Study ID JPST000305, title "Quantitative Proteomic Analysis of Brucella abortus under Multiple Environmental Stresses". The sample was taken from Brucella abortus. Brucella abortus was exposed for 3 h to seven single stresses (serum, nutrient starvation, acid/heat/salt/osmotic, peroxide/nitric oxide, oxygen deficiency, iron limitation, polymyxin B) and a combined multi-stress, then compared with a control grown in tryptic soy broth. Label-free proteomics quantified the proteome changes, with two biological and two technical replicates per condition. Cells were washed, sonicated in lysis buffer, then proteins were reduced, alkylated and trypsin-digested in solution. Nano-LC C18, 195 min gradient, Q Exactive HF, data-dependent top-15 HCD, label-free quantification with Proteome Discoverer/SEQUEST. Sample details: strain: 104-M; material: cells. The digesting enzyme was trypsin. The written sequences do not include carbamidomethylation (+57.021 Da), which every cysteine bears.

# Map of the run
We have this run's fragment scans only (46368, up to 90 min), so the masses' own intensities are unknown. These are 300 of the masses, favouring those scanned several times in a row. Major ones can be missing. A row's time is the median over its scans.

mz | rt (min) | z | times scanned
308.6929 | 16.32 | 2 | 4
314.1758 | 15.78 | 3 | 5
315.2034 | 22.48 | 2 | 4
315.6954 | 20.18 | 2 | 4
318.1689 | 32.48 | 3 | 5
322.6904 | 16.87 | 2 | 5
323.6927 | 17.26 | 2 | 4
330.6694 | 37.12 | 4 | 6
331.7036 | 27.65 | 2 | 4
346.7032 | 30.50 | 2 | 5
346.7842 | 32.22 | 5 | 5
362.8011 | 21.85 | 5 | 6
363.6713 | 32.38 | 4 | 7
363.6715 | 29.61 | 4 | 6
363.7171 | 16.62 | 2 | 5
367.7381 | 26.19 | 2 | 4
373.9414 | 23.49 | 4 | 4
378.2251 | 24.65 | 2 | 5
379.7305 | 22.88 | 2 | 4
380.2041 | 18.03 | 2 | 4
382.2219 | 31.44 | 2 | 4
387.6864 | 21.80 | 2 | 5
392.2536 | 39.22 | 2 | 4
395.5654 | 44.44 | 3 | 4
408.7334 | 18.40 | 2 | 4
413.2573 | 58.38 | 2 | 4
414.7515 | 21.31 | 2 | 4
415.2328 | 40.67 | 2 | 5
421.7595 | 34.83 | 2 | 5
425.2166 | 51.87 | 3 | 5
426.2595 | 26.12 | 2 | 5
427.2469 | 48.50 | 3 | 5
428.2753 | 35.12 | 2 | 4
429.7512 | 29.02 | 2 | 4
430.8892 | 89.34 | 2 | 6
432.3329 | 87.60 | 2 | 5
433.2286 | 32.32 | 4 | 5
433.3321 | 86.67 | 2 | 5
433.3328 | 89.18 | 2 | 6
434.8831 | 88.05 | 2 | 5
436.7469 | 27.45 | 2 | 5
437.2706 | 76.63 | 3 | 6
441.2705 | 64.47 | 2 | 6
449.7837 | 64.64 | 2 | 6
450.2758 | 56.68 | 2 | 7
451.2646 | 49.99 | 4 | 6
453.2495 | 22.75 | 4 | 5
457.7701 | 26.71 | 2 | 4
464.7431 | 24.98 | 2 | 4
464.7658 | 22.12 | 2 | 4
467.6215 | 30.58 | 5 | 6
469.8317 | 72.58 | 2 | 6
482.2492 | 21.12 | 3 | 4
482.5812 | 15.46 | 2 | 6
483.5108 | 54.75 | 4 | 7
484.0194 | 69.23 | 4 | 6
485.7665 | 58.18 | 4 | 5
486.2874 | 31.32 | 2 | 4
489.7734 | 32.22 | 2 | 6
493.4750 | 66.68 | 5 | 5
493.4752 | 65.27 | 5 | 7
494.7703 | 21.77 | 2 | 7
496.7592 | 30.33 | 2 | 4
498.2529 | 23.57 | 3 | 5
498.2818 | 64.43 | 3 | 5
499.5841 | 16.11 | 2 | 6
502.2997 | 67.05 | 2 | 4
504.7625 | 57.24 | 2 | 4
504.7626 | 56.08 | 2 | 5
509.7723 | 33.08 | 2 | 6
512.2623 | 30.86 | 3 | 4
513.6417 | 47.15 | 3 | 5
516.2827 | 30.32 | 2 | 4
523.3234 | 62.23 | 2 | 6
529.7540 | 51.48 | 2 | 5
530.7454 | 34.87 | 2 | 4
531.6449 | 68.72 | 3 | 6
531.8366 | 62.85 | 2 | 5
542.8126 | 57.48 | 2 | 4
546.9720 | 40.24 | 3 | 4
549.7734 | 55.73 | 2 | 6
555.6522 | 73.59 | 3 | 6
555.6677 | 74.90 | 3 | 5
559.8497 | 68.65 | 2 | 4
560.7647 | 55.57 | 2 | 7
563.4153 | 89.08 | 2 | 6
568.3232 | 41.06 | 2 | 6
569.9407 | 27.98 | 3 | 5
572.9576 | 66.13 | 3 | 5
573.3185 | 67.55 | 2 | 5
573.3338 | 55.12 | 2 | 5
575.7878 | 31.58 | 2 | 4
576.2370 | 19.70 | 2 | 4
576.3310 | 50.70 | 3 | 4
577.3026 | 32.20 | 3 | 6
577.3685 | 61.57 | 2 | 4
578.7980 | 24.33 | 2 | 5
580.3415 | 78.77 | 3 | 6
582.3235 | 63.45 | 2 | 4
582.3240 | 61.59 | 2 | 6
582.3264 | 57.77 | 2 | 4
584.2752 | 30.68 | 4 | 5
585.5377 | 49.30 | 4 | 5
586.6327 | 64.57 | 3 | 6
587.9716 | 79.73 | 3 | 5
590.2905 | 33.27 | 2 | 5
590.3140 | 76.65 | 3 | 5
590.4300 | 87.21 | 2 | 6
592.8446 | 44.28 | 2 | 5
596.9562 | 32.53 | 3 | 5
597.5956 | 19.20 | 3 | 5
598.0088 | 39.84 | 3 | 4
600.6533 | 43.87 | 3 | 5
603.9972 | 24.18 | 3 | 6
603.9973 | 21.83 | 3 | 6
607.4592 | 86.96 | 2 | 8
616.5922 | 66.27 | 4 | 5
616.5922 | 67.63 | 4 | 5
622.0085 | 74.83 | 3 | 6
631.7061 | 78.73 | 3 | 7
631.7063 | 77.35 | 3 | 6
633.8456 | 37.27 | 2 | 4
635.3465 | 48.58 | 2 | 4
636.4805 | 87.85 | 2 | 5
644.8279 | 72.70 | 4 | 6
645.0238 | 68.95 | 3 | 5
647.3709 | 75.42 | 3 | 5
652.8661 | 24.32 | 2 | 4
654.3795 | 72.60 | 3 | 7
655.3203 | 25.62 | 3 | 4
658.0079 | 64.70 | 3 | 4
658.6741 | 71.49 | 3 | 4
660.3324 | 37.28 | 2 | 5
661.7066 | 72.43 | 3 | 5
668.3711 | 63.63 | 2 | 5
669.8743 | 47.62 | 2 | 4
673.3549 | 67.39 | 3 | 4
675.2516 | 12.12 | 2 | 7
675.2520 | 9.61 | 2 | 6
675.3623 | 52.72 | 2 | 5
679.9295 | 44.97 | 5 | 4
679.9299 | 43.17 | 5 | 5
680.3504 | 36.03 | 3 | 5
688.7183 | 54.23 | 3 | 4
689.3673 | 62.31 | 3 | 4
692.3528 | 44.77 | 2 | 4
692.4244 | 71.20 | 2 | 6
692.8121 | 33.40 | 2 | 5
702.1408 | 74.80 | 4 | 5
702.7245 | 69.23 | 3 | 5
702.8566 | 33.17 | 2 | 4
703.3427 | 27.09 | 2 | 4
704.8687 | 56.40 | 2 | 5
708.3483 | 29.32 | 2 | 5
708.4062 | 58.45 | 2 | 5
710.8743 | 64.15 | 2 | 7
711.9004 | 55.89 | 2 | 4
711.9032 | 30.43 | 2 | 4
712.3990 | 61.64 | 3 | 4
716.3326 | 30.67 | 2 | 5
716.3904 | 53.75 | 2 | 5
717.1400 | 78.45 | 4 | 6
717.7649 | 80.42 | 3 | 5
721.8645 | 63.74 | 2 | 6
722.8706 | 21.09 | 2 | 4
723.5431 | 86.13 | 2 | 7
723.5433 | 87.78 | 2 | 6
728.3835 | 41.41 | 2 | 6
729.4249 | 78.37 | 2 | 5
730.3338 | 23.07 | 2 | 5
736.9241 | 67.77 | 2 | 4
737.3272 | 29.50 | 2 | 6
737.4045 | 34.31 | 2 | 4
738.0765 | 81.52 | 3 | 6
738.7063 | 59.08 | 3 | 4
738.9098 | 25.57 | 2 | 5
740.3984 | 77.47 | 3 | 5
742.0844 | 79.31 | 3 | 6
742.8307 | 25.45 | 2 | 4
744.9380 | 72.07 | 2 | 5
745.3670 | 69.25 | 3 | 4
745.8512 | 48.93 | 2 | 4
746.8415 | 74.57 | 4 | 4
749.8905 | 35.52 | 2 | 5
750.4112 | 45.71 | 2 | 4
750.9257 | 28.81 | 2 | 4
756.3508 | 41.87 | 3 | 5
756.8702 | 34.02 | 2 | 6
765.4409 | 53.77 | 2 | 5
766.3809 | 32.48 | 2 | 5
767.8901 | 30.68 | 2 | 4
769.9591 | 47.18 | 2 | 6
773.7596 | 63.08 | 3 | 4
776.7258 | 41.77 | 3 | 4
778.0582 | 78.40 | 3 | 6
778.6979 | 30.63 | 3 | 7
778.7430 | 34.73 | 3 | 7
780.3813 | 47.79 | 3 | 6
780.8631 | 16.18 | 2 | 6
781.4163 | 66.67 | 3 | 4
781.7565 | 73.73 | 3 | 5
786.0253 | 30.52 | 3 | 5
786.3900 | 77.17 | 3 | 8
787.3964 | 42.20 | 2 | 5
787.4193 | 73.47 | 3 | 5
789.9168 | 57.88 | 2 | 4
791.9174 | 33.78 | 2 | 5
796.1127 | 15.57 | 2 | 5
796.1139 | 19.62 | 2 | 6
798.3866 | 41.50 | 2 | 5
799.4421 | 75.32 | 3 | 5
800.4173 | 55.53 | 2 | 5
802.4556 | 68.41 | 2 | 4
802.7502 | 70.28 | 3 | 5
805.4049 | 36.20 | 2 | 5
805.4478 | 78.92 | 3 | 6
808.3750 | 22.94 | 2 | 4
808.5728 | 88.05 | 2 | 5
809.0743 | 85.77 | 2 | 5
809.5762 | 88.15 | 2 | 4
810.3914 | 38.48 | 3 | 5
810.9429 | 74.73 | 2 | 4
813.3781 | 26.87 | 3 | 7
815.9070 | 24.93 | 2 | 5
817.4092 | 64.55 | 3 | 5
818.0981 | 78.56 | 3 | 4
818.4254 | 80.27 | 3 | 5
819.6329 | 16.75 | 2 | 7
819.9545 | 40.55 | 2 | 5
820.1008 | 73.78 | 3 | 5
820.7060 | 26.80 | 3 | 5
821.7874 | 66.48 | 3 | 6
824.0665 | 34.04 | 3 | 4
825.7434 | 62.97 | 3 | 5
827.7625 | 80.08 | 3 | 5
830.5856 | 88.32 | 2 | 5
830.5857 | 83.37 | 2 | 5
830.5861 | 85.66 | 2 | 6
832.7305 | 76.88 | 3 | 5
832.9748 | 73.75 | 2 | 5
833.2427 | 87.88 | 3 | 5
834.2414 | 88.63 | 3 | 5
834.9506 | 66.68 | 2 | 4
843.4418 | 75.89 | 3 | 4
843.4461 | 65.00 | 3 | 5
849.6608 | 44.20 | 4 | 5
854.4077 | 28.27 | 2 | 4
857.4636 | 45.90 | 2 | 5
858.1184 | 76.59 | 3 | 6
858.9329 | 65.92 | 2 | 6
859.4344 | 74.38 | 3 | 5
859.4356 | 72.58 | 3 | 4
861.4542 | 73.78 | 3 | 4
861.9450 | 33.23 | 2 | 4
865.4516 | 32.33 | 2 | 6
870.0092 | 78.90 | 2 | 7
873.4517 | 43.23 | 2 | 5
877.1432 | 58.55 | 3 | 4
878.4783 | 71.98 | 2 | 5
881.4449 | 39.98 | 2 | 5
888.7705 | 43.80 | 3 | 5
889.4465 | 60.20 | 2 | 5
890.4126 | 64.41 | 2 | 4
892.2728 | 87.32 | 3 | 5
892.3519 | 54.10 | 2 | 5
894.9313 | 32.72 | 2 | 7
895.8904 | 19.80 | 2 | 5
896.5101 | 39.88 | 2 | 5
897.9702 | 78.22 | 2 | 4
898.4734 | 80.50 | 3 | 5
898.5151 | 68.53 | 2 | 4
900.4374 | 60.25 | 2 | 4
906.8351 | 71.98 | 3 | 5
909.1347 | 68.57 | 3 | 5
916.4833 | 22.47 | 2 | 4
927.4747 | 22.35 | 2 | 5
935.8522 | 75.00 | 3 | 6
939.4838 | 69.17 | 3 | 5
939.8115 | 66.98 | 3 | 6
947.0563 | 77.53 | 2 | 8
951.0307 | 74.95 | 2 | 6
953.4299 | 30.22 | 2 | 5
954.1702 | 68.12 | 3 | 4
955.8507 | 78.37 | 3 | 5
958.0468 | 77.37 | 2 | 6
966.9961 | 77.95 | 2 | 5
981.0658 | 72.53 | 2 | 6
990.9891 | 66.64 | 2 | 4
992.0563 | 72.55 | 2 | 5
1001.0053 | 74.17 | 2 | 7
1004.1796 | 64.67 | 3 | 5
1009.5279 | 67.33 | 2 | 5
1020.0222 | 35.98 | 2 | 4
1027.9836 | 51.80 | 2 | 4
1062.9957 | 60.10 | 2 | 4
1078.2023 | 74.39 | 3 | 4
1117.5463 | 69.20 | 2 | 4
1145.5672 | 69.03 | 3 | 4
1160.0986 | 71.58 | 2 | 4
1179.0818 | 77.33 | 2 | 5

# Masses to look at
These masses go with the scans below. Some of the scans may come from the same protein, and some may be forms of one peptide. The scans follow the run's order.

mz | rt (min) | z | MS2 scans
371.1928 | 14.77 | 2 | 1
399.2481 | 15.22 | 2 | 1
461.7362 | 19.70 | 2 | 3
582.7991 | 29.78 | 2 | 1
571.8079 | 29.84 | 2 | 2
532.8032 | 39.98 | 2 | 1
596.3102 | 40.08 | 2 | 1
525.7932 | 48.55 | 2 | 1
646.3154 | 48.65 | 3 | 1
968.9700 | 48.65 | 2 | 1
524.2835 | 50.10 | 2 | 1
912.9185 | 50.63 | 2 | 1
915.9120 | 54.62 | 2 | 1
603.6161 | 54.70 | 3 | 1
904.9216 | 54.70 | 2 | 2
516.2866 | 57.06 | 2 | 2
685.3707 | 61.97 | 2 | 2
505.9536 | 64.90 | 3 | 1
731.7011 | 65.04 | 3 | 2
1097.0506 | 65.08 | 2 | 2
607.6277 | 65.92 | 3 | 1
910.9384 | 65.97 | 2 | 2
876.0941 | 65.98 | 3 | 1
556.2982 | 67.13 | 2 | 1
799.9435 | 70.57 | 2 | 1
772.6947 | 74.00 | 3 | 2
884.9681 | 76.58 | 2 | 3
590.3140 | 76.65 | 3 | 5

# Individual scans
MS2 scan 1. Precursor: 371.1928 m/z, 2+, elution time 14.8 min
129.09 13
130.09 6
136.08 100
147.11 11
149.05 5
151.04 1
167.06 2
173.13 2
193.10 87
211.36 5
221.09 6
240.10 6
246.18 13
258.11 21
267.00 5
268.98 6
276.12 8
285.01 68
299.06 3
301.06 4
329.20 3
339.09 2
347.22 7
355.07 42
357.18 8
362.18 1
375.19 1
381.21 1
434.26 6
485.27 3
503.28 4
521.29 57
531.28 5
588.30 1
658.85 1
Call: GYSSTVK
Assignment confidence: confident
Protein: DNA-directed RNA polymerase subunit beta' (rpoC, Q57CP9)
Peak labels:
y1-NH3 130.09
immonium Y 136.08
y1 147.11
a2 193.10
b2 221.09
y2 246.18
internal SST-H2O 258.11
internal SST 276.12
y3 347.22
parent-H2O++ 362.18
internal SSTV 375.19
y4 434.26
y5-H2O 503.28
y5 521.29

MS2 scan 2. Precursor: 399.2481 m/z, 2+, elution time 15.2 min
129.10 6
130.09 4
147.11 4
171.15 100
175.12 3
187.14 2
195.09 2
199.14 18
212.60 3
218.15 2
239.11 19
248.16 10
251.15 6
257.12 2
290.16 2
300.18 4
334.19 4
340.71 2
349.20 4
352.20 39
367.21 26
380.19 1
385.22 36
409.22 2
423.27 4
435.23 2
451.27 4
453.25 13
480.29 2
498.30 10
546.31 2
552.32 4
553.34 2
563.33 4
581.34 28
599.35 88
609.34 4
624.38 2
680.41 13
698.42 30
Call: VVTLHTK
Assignment confidence: confident
Protein: DNA-directed RNA polymerase subunit beta' (rpoC, Q57CP9)
Peak labels:
y1-H2O 129.10
y1-NH3 130.09
y1 147.11
a2 171.15
b2 199.14
internal HT 239.11
y2 248.16
internal LH 251.15
y5++ 300.18
internal TLH-H2O 334.19
y6-H2O++ 340.71
internal TLH 352.20
y3-H2O 367.21
y3 385.22
internal VTLH 451.27
internal TLHT 453.25
y4-H2O 480.29
y4 498.30
y5-H2O 581.34
y5 599.35
y6-H2O 680.41
y6 698.42

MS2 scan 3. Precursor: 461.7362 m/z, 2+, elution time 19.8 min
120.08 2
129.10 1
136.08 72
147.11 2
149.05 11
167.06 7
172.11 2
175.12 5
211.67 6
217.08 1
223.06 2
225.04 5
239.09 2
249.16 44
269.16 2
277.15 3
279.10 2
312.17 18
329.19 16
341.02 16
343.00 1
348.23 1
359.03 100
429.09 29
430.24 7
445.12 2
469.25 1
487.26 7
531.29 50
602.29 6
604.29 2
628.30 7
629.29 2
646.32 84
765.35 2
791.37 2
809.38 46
Call: IYDTTPGR
Assignment confidence: confident
Protein: DNA-directed RNA polymerase subunit beta' (rpoC, Q57CP9)
Peak labels:
immonium Y 136.08
y1 175.12
internal DT 217.08
a2 249.16
b2 277.15
internal YD 279.10
y3-NH3 312.17
y3 329.19
y4 430.24
y5 531.29
y6-H2O 628.30
y6-NH3 629.29
y6 646.32
y7-H2O 791.37
y7 809.38

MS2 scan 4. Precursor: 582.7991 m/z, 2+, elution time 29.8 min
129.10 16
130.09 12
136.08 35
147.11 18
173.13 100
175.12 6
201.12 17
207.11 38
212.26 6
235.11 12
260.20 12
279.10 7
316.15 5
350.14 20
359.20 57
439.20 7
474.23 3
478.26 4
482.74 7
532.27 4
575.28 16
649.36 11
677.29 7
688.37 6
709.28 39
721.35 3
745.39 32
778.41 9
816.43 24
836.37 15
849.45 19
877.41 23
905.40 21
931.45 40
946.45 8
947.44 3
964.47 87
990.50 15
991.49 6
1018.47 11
Call: TVDAEGNPVLK, carrying a sodium ion in place of a proton (+21.982 Da) at an undetermined site
Assignment confidence: probable
Protein: DNA-directed RNA polymerase subunit beta' (rpoC, Q57CP9)
Peak labels:
y1-H2O 129.10
y1-NH3 130.09
y1 147.11
a2 173.13
b2 201.12
y2 260.20
b3 316.15
y9-NH3++ 474.23
y9++ 482.74
y10++ 532.27
b7 709.28
y7 778.41
y8 849.45
a9 877.41
b9 905.40
y9-NH3 947.44
y9 964.47
b10 1018.47

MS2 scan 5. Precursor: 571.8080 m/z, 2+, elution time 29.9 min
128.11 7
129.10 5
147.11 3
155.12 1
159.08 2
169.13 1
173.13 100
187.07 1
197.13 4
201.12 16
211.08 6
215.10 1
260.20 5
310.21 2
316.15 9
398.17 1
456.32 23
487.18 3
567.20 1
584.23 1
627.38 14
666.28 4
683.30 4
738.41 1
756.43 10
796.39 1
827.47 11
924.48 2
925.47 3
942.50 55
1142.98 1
Against scan 4, this peptide measures about 21.98 Da lighter. Recurring here: that scan's b2, b3, y1 and y2. Shifted by that mass: that scan's y7 to 756.43, y8 to 827.47, y9 to 942.50.
Call: TVDAEGNPVLK
Assignment confidence: confident
Protein: DNA-directed RNA polymerase subunit beta' (rpoC, Q57CP9)
Peak labels:
y1-H2O 129.10
y1 147.11
internal DA-CO 159.08
internal PV-CO 169.13
a2 173.13
internal DA 187.07
internal PV 197.13
b2 201.12
internal VD 215.10
y2 260.20
internal PVL 310.21
b3 316.15
internal EGNP 398.17
y4 456.32
y6 627.38
y7-H2O 738.41
y7 756.43
y8 827.47
y9-H2O 924.48
y9-NH3 925.47
y9 942.50

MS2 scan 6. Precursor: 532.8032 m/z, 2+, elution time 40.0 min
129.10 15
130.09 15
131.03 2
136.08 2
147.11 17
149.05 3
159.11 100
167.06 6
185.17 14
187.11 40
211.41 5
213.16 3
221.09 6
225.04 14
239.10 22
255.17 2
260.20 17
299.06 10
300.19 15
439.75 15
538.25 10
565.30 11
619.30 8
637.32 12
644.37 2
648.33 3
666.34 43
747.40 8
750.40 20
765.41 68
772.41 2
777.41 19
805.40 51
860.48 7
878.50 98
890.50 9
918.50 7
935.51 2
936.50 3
Call: SVIVTGPELK and a sodium ion in place of a proton (+21.982 Da), position not fixed by the fragments
Assignment confidence: probable
Protein: DNA-directed RNA polymerase subunit beta' (rpoC, Q57CP9)
Peak labels:
y1-H2O 129.10
y1-NH3 130.09
y1 147.11
a2 159.11
internal VI-CO 185.17
b2 187.11
internal VI 213.16
y2 260.20
b3 300.19
y8++ 439.75
y5 565.30
y6-H2O 648.33
y6 666.34
y7-H2O 747.40
y7 765.41
y8-H2O 860.48
y8 878.50
a9 890.50
b9 918.50

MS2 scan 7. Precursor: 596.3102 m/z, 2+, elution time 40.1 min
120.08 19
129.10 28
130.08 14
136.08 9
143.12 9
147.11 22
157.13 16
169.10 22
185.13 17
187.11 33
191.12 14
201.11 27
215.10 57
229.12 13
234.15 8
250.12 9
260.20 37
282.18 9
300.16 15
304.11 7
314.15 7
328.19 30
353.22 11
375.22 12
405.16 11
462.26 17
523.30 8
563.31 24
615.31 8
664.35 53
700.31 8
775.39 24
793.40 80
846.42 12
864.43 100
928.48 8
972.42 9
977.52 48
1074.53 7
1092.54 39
Call: VDLAETTSDLK
Assignment confidence: confident
Protein: DNA-directed RNA polymerase subunit beta' (rpoC, Q57CP9)
Peak labels:
y1-H2O 129.10
y1 147.11
internal LA-CO 157.13
internal LA 185.13
a2 187.11
b2 215.10
internal DL 229.12
y2 260.20
internal TSD 304.11
b3 328.19
y3 375.22
internal TTSD 405.16
y4 462.26
y5 563.31
y6 664.35
y7-H2O 775.39
y7 793.40
y8-H2O 846.42
y8 864.43
y9 977.52
y10-H2O 1074.53
y10 1092.54

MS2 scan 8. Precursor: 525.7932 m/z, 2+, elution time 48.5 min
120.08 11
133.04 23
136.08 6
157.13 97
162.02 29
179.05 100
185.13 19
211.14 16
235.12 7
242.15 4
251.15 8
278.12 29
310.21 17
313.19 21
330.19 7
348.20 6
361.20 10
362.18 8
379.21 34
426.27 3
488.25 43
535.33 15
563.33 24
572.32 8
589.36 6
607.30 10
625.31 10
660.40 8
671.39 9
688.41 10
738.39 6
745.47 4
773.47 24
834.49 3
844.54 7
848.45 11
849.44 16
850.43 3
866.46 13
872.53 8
Call: AIQLHPLVC
Assignment confidence: confident
Protein: DNA-directed RNA polymerase subunit beta' (rpoC, Q57CP9)
Peak labels:
immonium C(cam) 133.04
a2 157.13
y1 179.05
b2 185.13
internal PL 211.14
internal HP 235.12
internal IQ 242.15
internal LH 251.15
y2 278.12
internal PLV 310.21
b3 313.19
internal LHP 348.20
internal QLH 379.21
b4 426.27
y4 488.25
a5 535.33
b5 563.33
y5 625.31
y6 738.39
a7 745.47
b7 773.47
a8 844.54
y7 866.46
b8 872.53

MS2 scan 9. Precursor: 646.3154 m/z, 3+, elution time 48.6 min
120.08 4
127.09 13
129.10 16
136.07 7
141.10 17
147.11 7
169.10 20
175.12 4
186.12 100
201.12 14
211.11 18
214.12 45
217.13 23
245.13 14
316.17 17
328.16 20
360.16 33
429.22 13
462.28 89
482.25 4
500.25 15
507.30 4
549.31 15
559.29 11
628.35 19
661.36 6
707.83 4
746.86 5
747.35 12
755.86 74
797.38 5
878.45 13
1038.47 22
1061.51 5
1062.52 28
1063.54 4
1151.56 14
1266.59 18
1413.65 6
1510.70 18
Call: NVNVPFDICNQEMTKK
Assignment confidence: confident
Protein: DNA-directed RNA polymerase subunit beta' (rpoC, Q57CP9)
Peak labels:
immonium F 120.08
y1-H2O 129.10
y1 147.11
a2 186.12
b2 214.12
internal PF-CO 217.13
internal PF 245.13
b3 328.16
internal PFD 360.16
y4 507.30
y12-H2O++ 746.86
y12-NH3++ 747.35
y12++ 755.86
y7 878.45
y8 1038.47
y9 1151.56
y10 1266.59
y11 1413.65
y12 1510.70

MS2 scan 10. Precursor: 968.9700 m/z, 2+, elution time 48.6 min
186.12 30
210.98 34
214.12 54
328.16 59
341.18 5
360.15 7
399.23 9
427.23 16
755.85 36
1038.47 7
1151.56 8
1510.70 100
The same neutral mass as scan 9, in a different charge state and at about the same time. Shared peaks include scan 9's b2, b3, y8, y9, y12 and y12++.
Call: NVNVPFDICNQEMTKK
Assignment confidence: probable
Protein: DNA-directed RNA polymerase subunit beta' (rpoC, Q57CP9)
Peak labels:
a2 186.12
b2 214.12
b3 328.16
a4 399.23
b4 427.23
y12++ 755.85
y8 1038.47
y9 1151.56
y12 1510.70

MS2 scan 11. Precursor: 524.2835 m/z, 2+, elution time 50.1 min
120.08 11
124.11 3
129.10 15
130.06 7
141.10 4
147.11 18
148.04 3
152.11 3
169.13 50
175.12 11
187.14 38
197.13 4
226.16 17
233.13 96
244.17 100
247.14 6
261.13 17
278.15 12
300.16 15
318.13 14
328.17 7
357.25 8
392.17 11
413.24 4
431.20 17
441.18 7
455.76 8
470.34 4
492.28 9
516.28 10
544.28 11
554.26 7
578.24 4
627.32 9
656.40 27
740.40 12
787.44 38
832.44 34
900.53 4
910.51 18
Call: M(+15.99)IMGELLPK
Assignment confidence: confident
Protein: DNA-directed RNA polymerase subunit beta' (rpoC, Q57CP9)
Peak labels:
y1-H2O 129.10
y1 147.11
b2-CH4SO 197.13
y2-H2O 226.16
a2 233.13
y2 244.17
b2 261.13
internal GEL 300.16
b3-CH4SO 328.17
y3 357.25
b3 392.17
internal GELL 413.24
internal IMGE 431.20
y4 470.34
parent-CH4SO++ 492.28
b5 578.24
b6-CH4SO 627.32
y6 656.40
b7-CH4SO 740.40
y7 787.44
y8 900.53

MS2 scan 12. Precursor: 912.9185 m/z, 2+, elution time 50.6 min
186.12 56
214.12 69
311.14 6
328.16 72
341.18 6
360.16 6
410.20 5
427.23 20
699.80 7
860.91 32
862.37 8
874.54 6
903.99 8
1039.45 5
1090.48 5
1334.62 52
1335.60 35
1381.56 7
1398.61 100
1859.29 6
Relative to scan 9, the neutral mass is about 112.10 Da lighter. The peaks in common include that scan's b2 and b3. Moved by the same mass, divided by the ion's charge: that scan's y9 to 1039.45 (y8 here), y12 to 1398.61 (y11 here), y12++ to 699.80 (y11++ here).
Call: NVNVPFDICNQEM(+15.99)TK
Assignment confidence: probable
Protein: DNA-directed RNA polymerase subunit beta' (rpoC, Q57CP9)
Peak labels:
a2 186.12
b2 214.12
b3-NH3 311.14
b3 328.16
internal PFD 360.16
b4-NH3 410.20
b4 427.23
y11++ 699.80
y7-CH4SO 862.37
y8 1039.45
y9-CH4SO 1090.48
y11-NH3 1381.56
y11 1398.61

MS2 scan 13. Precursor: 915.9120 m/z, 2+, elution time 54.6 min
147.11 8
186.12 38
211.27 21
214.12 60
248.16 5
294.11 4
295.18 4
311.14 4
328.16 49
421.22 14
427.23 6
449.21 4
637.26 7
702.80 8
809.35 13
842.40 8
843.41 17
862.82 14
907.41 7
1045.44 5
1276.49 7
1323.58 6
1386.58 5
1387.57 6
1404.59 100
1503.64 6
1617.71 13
Call: NVNVPFDICNQEMTK with a sodium ion in place of a proton (+21.982 Da) (unlocalised)
Assignment confidence: possible
Protein: DNA-directed RNA polymerase subunit beta' (rpoC, Q57CP9), if the peptide is right
Peak labels:
y1 147.11
a2 186.12
b2 214.12
y2 248.16
b3-NH3 311.14
b3 328.16
b4 427.23
y11++ 702.80
y13++ 809.35
parent-NH3++ 907.41
y8 1045.44
y11-H2O 1386.58
y11-NH3 1387.57
y11 1404.59
y12 1503.64
y13 1617.71

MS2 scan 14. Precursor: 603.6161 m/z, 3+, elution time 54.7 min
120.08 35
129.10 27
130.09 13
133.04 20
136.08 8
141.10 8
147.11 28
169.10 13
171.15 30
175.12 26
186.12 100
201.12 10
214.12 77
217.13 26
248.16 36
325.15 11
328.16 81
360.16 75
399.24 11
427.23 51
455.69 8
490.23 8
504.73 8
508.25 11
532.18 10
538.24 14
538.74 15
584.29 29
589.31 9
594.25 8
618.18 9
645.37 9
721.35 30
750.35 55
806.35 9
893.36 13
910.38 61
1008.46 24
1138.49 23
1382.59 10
Against scan 12, the neutral mass is about 16.00 Da lighter. Shared peaks include that scan's b2, b3 and b4.
Call: NVNVPFDICNQEMTK
Assignment confidence: confident
Protein: DNA-directed RNA polymerase subunit beta' (rpoC, Q57CP9)
Peak labels:
immonium F 120.08
y1-H2O 129.10
y1-NH3 130.09
immonium C(cam) 133.04
y1 147.11
a2 186.12
b2 214.12
y2 248.16
b3 328.16
internal PFD 360.16
a4 399.24
b4 427.23
y7++ 455.69
y4-H2O 490.23
y4 508.25
internal CNQE 532.18
y6 750.35
y7-NH3 893.36
y7 910.38
y9 1138.49

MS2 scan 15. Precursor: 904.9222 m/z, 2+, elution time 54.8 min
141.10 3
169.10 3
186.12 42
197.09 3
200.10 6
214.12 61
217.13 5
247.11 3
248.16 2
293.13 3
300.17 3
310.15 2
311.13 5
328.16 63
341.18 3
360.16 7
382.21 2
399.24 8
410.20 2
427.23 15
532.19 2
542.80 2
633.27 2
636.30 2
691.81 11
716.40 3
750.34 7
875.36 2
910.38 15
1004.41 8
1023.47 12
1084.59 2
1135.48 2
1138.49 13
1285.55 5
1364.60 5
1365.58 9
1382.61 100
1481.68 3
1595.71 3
The same neutral mass as scan 14, in a different charge state and at about the same time. Shared peaks include that scan's b2, b3, b4, y2, y6, y7 and y9.
Call: NVNVPFDICNQEMTK
Assignment confidence: confident
Protein: DNA-directed RNA polymerase subunit beta' (rpoC, Q57CP9)
Peak labels:
a2 186.12
b2-NH3 197.09
b2 214.12
y2 248.16
a3 300.17
b3-H2O 310.15
b3-NH3 311.13
b3 328.16
internal PFD 360.16
a4 399.24
b4-NH3 410.20
b4 427.23
internal PFDIC 633.27
y5 636.30
y11++ 691.81
y6 750.34
y7 910.38
y8 1023.47
y9 1138.49
y10 1285.55
y11-H2O 1364.60
y11-NH3 1365.58
y11 1382.61
y12 1481.68
y13 1595.71

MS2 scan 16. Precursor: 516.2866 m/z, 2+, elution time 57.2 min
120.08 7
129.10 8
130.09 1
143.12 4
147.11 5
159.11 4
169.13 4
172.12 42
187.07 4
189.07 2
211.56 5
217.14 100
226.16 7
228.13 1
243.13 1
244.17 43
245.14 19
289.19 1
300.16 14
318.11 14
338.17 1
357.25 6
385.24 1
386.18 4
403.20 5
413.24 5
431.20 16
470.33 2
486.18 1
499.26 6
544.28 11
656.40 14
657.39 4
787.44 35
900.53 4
Compared with scan 11, this peptide measures about 15.99 Da lighter. The peaks in common include scan 11's y1, y2, y3, y4, y6, y7 and y8.
Call: MIMGELLPK
Assignment confidence: confident
Protein: DNA-directed RNA polymerase subunit beta' (rpoC, Q57CP9)
Peak labels:
y1-H2O 129.10
y1-NH3 130.09
y1 147.11
internal GE 187.07
internal MG 189.07
a2 217.14
y2-H2O 226.16
internal EL 243.13
y2 244.17
internal GEL 300.16
internal MGE 318.11
y3 357.25
internal GELL 413.24
internal IMGE 431.20
y4 470.33
y6 656.40
y7 787.44
y8 900.53

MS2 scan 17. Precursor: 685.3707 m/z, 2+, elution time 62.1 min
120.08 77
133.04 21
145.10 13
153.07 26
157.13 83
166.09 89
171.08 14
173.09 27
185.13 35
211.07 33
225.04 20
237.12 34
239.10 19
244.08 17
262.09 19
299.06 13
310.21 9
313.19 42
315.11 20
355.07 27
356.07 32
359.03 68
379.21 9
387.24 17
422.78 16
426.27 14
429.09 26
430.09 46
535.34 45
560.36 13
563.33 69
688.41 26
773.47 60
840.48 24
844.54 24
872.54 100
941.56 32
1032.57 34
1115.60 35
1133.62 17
Against scan 8, this peptide measures about 319.16 Da heavier. The peaks in common include scan 8's b2, b3, b4, b5, b7 and b8.
Call: AIQLHPLVCTAF
Assignment confidence: confident
Protein: DNA-directed RNA polymerase subunit beta' (rpoC, Q57CP9)
Peak labels:
immonium F 120.08
immonium C(cam) 133.04
internal TA-CO 145.10
a2 157.13
y1 166.09
internal TA 173.09
b2 185.13
y2 237.12
internal CT-H2O 244.08
internal CT 262.09
internal PLV 310.21
b3 313.19
b7++ 387.24
b4 426.27
a5 535.34
b5 563.33
b7 773.47
a8 844.54
b8 872.54
b9 1032.57
b10-H2O 1115.60
b10 1133.62

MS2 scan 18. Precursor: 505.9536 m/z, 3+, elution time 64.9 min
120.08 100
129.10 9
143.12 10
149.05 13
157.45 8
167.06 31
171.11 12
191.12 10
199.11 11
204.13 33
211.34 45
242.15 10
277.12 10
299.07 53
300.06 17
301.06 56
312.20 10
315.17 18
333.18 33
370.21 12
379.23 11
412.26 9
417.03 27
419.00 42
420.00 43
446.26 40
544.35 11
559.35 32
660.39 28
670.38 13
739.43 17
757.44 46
Call: LGIQAFEPTLIEGK
Assignment confidence: confident
Protein: DNA-directed RNA polymerase subunit beta' (rpoC, Q57CP9)
Peak labels:
immonium F 120.08
y1-H2O 129.10
a2 143.12
b2 171.11
internal PT 199.11
y2 204.13
internal IQ 242.15
internal FE 277.12
y3-H2O 315.17
y3 333.18
y7++ 379.23
y4 446.26
y5 559.35
y6 660.39
y7-H2O 739.43
y7 757.44

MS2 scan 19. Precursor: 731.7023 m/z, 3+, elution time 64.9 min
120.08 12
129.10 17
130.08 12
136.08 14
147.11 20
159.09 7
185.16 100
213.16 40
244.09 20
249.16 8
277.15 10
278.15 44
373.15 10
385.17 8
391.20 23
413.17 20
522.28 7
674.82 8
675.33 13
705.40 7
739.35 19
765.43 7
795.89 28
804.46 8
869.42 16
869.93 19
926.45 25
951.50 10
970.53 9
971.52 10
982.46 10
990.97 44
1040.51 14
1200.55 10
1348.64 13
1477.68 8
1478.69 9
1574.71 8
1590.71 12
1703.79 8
Call: IVENFLESGNRPEWMIMK
Assignment confidence: confident
Protein: DNA-directed RNA polymerase subunit beta' (rpoC, Q57CP9)
Peak labels:
immonium F 120.08
y1-H2O 129.10
y1 147.11
immonium W 159.09
a2 185.16
b2 213.16
internal EN 244.09
y2 278.15
y4 522.28
y11++ 674.82
y11++ 13C 675.33
y12++ 739.35
y13++ 795.89
y14++ 869.42
y14++ 13C 869.93
y15++ 926.45
y16-NH3++ 982.46
y16++ 990.97
y17++ 1040.51
y11 1348.64
y12 1477.68
y12 13C 1478.69

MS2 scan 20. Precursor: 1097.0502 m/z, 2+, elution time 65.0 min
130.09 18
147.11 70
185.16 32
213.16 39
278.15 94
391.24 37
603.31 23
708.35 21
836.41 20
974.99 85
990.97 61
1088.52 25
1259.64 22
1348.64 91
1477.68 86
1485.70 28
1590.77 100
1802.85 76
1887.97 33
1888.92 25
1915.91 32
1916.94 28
Same neutral mass as scan 19, at another charge and at about the same time. Shared peaks include scan 19's b2, y1, y2, y11, y12 and y16++.
Call: IVENFLESGNRPEWMIMK
Assignment confidence: confident
Protein: DNA-directed RNA polymerase subunit beta' (rpoC, Q57CP9)
Peak labels:
y1-NH3 130.09
y1 147.11
a2 185.16
b2 213.16
y2 278.15
y3 391.24
b5 603.31
y5 708.35
b14++ 836.41
y16++ 990.97
parent-NH3++ 1088.52
b11 1259.64
y11 1348.64
y12 1477.68
b13 1485.70
y13 1590.77
b15 1802.85
b16 1915.91

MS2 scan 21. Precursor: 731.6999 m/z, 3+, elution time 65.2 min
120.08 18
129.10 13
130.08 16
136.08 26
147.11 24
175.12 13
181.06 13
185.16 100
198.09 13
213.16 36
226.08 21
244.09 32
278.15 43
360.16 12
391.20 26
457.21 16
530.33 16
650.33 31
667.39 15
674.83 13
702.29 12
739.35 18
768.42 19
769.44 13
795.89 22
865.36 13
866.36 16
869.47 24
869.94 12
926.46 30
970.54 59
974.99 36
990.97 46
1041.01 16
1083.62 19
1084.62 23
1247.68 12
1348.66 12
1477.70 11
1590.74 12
Same precursor as scan 19 and at about the same time. The peaks in common include scan 19's y1, y2, y11, y11++, y12, y12++, y13++ and y16++.
Call: IVENFLESGNRPEWMIMK
Assignment confidence: probable
Protein: DNA-directed RNA polymerase subunit beta' (rpoC, Q57CP9)
Peak labels:
immonium F 120.08
y1-H2O 129.10
y1 147.11
a2 185.16
b2 213.16
internal EN-H2O 226.08
internal EN 244.09
y2 278.15
y11++ 674.83
y12++ 739.35
y13++ 795.89
y16++ 990.97
y11 1348.66
y12 1477.70

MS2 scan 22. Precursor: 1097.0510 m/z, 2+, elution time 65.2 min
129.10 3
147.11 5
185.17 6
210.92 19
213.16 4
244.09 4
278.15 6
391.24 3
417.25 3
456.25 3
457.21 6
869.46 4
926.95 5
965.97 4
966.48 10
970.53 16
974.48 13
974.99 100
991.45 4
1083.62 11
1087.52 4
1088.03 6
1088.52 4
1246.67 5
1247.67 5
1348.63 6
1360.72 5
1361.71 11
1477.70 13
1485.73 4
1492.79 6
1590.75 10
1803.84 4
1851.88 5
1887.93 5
Same precursor as scan 20 and at about the same time. Shared peaks include that scan's b2, b13, y1, y2, y3, y11, y12 and y13.
Call: IVENFLESGNRPEWMIMK
Assignment confidence: confident
Protein: DNA-directed RNA polymerase subunit beta' (rpoC, Q57CP9)
Peak labels:
y1-H2O 129.10
y1 147.11
a2 185.17
b2 213.16
y2 278.15
y3 391.24
b4 456.25
parent-H2O++ 1088.03
parent-NH3++ 1088.52
y11 1348.63
y12 1477.70
b13 1485.73
y13 1590.75
y15 1851.88
Likely co-fragmented peptide: QDPPFDMNYITTTHLLER (2+, m/z 1096.03): b2 244.09, y3 417.25, y8 970.53, y9 1083.62, y10 1246.67

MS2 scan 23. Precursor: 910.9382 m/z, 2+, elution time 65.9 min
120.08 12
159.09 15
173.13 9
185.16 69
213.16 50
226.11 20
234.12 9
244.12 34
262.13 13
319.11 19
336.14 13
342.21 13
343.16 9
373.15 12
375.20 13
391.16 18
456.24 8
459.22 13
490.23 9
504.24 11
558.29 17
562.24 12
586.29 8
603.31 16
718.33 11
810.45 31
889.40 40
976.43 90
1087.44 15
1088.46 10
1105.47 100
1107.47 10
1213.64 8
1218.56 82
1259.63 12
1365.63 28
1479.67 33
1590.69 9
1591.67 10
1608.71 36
Against scan 21, this peptide measures about 372.22 Da lighter. The peaks in common include that scan's b2. Moved by the same mass: that scan's y11 to 976.43 (y8 here), y12 to 1105.47 (y9 here).
Call: IVENFLESGNRPEWM
Assignment confidence: confident
Protein: DNA-directed RNA polymerase subunit beta' (rpoC, Q57CP9)
Peak labels:
immonium F 120.08
immonium W 159.09
a2 185.16
b2 213.16
y2 336.14
b3 342.21
internal VEN 343.16
internal ENF-H2O 373.15
internal NFL 375.20
internal ENF 391.16
b4 456.24
internal VENF 490.23
internal ENFL 504.24
y4 562.24
b5-NH3 586.29
b5 603.31
y5 718.33
y7 889.40
y8 976.43
y9-NH3 1088.46
y9 1105.47
y10 1218.56
b11 1259.63
y11 1365.63
y12 1479.67
y13-H2O 1590.69
y13-NH3 1591.67
y13 1608.71

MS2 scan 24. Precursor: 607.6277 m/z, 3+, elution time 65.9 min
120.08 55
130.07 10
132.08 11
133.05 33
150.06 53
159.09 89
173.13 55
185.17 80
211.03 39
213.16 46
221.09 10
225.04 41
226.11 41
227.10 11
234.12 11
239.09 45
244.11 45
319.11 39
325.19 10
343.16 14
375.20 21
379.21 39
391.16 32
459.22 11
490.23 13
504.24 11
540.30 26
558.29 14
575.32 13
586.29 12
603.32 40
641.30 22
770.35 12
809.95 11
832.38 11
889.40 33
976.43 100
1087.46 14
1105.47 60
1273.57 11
The same neutral mass as scan 23, in a different charge state and at about the same time. The peaks in common include that scan's b2, b5, y7, y8 and y9.
Call: IVENFLESGNRPEWM
Assignment confidence: confident
Protein: DNA-directed RNA polymerase subunit beta' (rpoC, Q57CP9)
Peak labels:
immonium F 120.08
y1 150.06
immonium W 159.09
a2 185.17
b2 213.16
internal PE 227.10
internal VEN 343.16
internal NFL 375.20
internal ENF 391.16
internal VENF 490.23
internal ENFL 504.24
a5 575.32
b5-NH3 586.29
b5 603.32
y6 832.38
y7 889.40
y8 976.43
y9-H2O 1087.46
y9 1105.47

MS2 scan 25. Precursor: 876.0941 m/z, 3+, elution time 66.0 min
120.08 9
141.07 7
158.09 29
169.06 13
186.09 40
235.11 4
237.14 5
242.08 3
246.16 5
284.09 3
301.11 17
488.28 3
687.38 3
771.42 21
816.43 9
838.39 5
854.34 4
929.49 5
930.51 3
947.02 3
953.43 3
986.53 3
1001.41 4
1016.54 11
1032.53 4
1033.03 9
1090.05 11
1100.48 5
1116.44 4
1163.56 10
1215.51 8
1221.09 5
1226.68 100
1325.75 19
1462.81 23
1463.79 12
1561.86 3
Call: NADFDGDQMAVHVPLSLEAQLEAR
Assignment confidence: confident
Protein: DNA-directed RNA polymerase subunit beta' (rpoC, Q57CP9)
Peak labels:
immonium F 120.08
a2 158.09
b2-NH3 169.06
b2 186.09
internal VH 237.14
y2 246.16
b3-NH3 284.09
b3 301.11
y4 488.28
y6 687.38
y7 816.43
y8 929.49
y9 1016.54
y19++ 1032.53
y20++ 1090.05
y21++ 1163.56
y22++ 1221.09
y11 1226.68
y12 1325.75
y13 1462.81
y14 1561.86

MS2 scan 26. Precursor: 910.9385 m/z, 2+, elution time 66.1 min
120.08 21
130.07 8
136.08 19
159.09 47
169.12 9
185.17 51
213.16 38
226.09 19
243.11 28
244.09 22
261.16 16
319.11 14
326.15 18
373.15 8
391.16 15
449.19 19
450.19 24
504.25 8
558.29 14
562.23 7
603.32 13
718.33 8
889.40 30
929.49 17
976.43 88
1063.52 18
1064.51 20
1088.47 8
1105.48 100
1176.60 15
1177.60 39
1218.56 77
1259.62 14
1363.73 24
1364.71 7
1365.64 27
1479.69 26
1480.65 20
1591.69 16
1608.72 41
The same precursor as scan 23 and at about the same time. The peaks in common include that scan's y5, y7, y8, y9, y10, y11, y12 and y13.
Call: IVENFLESGNRPEWM
Assignment confidence: confident
Protein: DNA-directed RNA polymerase subunit beta' (rpoC, Q57CP9)
Peak labels:
immonium F 120.08
immonium W 159.09
a2 185.17
b2 213.16
internal EN 244.09
internal FL 261.16
internal ENF-H2O 373.15
internal ENF 391.16
internal ENFL 504.25
y4 562.23
b5 603.32
y5 718.33
y7 889.40
y8 976.43
y9 1105.48
y10 1218.56
y11 1365.64
y12 1479.69
y13-NH3 1591.69
y13 1608.72

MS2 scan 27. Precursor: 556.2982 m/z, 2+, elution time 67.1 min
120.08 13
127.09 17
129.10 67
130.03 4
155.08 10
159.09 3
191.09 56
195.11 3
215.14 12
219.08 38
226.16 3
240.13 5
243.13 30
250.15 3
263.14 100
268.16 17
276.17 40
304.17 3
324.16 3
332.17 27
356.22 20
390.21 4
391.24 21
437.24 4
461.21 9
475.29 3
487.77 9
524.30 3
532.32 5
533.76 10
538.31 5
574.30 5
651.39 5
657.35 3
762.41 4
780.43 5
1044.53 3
Call: M(+15.99)ALELFKPF
Assignment confidence: confident
Protein: DNA-directed RNA polymerase subunit beta' (rpoC, Q57CP9)
Peak labels:
immonium F 120.08
b2-CH4SO 155.08
a2 191.09
internal LE-CO 215.14
b2 219.08
internal KP 226.16
internal LE 243.13
y2 263.14
b3-CH4SO 268.16
internal FK 276.17
a3 304.17
b3 332.17
internal LEL 356.22
y3 391.24
b4 461.21
parent-CH4SO++ 524.30
y4 538.31
b5 574.30
y5 651.39
y6-H2O 762.41
y6 780.43

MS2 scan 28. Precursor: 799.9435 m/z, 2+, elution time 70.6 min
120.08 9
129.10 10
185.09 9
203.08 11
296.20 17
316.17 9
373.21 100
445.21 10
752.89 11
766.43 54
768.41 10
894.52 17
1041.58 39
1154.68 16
Call: MALELFKPFIYAR
Assignment confidence: confident
Protein: DNA-directed RNA polymerase subunit beta' (rpoC, Q57CP9)
Peak labels:
immonium F 120.08
b2 203.08
b3 316.17
b4 445.21
y6 766.43
y7 894.52
y8 1041.58
y9 1154.68

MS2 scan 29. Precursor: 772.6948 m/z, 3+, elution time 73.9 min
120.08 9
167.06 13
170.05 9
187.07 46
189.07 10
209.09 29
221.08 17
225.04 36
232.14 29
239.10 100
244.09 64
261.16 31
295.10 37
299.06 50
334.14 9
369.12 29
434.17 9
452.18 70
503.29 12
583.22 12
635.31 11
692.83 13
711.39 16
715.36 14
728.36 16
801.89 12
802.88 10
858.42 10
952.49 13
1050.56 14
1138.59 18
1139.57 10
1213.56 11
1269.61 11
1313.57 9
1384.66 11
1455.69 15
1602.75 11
Call: EPGEGMIFADMGELQHALENK
Assignment confidence: probable
Protein: DNA-directed RNA polymerase subunit beta' (rpoC, Q57CP9)
Peak labels:
immonium F 120.08
b2-H2O 209.09
internal GEG 244.09
y2 261.16
internal FAD 334.14
b5-H2O 452.18
y4 503.29
b6-H2O 583.22
y11++ 635.31
y12++ 692.83
y6 711.39
y13++ 728.36
y14++ 801.89
y15++ 858.42
y10 1138.59
y11 1269.61
y12 1384.66
y13 1455.69
y14 1602.75

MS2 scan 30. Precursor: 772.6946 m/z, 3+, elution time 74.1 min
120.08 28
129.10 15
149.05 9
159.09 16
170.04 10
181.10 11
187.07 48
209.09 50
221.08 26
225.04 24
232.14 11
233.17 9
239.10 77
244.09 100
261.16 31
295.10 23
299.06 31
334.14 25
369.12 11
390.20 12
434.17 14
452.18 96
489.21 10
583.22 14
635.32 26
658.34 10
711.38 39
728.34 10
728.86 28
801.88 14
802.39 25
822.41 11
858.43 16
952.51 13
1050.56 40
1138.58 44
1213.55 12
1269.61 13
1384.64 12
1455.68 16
The same precursor as scan 29 and at about the same time. Shared peaks include that scan's y10, y11, y11++, y12, y13, y13++, y14++ and y15++.
Call: EPGEGMIFADMGELQHALENK
Assignment confidence: confident
Protein: DNA-directed RNA polymerase subunit beta' (rpoC, Q57CP9)
Peak labels:
immonium F 120.08
y1-H2O 129.10
internal GE 187.07
b2-H2O 209.09
internal EN 244.09
y2 261.16
internal FAD 334.14
y3 390.20
b5-H2O 452.18
b6-H2O 583.22
y11++ 635.32
y6 711.38
y13++ 728.34
y14++ 801.88
y7-NH3 822.41
y15++ 858.43
y8 952.51
y10 1138.58
y11 1269.61
y12 1384.64
y13 1455.68

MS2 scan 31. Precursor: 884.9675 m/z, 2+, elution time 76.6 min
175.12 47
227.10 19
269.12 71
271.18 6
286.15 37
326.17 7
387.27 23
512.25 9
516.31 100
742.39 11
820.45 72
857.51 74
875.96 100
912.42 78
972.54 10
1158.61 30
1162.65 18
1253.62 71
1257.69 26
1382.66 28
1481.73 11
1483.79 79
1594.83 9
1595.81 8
Call: ERPEVWDILDEVIR
Assignment confidence: confident
Protein: DNA-directed RNA polymerase subunit beta' (rpoC, Q57CP9)
Peak labels:
y1 175.12
internal PE 227.10
y2-NH3 271.18
b2 286.15
internal PEV 326.17
y3 387.27
b4 512.25
y4 516.31
y12++ 742.39
y13++ 820.45
y7 857.51
parent-H2O++ 875.96
b7 912.42
y8 972.54
y9 1158.61
b10 1253.62
y10 1257.69
b11 1382.66
b12 1481.73
y12 1483.79
b13 1594.83

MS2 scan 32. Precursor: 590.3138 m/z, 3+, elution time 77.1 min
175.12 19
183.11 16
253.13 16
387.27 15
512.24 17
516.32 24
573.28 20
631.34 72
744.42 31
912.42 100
Same neutral mass as scan 31, at another charge and at about the same time. Shared peaks include scan 31's b7, y1, y3 and y4.
Call: ERPEVWDILDEVIR
Assignment confidence: confident
Protein: DNA-directed RNA polymerase subunit beta' (rpoC, Q57CP9)
Peak labels:
y1 175.12
y3 387.27
y4 516.32
y5 631.34
y6 744.42
b7 912.42

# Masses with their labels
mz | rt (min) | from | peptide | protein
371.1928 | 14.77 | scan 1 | GYSSTVK | rpoC
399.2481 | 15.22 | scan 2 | VVTLHTK | rpoC
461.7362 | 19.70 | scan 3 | IYDTTPGR | rpoC
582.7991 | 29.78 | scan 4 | TVDAEGNPVLK + a sodium ion in place of a proton (+21.982 Da) (site open) | rpoC
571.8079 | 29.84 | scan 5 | TVDAEGNPVLK | rpoC
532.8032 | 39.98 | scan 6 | SVIVTGPELK, carrying a sodium ion in place of a proton (+21.982 Da) at an undetermined site | rpoC
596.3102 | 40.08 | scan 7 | VDLAETTSDLK | rpoC
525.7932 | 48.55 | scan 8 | AIQLHPLVC | rpoC
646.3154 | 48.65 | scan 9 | NVNVPFDICNQEMTKK | rpoC
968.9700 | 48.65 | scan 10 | NVNVPFDICNQEMTKK | rpoC
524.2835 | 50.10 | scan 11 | M(+15.99)IMGELLPK | rpoC
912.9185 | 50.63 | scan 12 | NVNVPFDICNQEM(+15.99)TK | rpoC
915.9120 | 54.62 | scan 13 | NVNVPFDICNQEMTK with a sodium ion in place of a proton (+21.982 Da) (unlocalised) (only a guess) | rpoC, if the peptide is right
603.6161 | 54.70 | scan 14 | NVNVPFDICNQEMTK | rpoC
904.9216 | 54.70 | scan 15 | NVNVPFDICNQEMTK | rpoC
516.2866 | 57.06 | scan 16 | MIMGELLPK | rpoC
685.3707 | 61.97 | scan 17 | AIQLHPLVCTAF | rpoC
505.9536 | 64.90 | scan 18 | LGIQAFEPTLIEGK | rpoC
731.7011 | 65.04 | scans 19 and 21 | IVENFLESGNRPEWMIMK | rpoC
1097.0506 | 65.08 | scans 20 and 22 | IVENFLESGNRPEWMIMK | rpoC
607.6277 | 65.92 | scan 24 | IVENFLESGNRPEWM | rpoC
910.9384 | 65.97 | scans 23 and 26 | IVENFLESGNRPEWM | rpoC
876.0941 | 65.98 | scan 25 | NADFDGDQMAVHVPLSLEAQLEAR | rpoC
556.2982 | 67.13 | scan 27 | M(+15.99)ALELFKPF | rpoC
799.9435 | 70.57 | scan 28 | MALELFKPFIYAR | rpoC
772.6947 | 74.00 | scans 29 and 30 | EPGEGMIFADMGELQHALENK | rpoC
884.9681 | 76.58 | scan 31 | ERPEVWDILDEVIR | rpoC
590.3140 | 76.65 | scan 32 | ERPEVWDILDEVIR | rpoC

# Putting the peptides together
- Scans 1, 2, 3, 4, 5, 6, 7, 8, 9, 10, 11, 12, 14, 15, 16, 17, 18, 19, 20, 21, 22, 23, 24, 25, 26, 27, 28, 29, 30, 31 and 32: 19 peptides of DNA-directed RNA polymerase subunit beta' (rpoC, Q57CP9). These scans cover residues 205-215, 225-242, 355-364, 374-386, 391-397, 406-419, 434-483, 522-549 and 556-599 of its 1400 residues. Scan 13 may belong here too.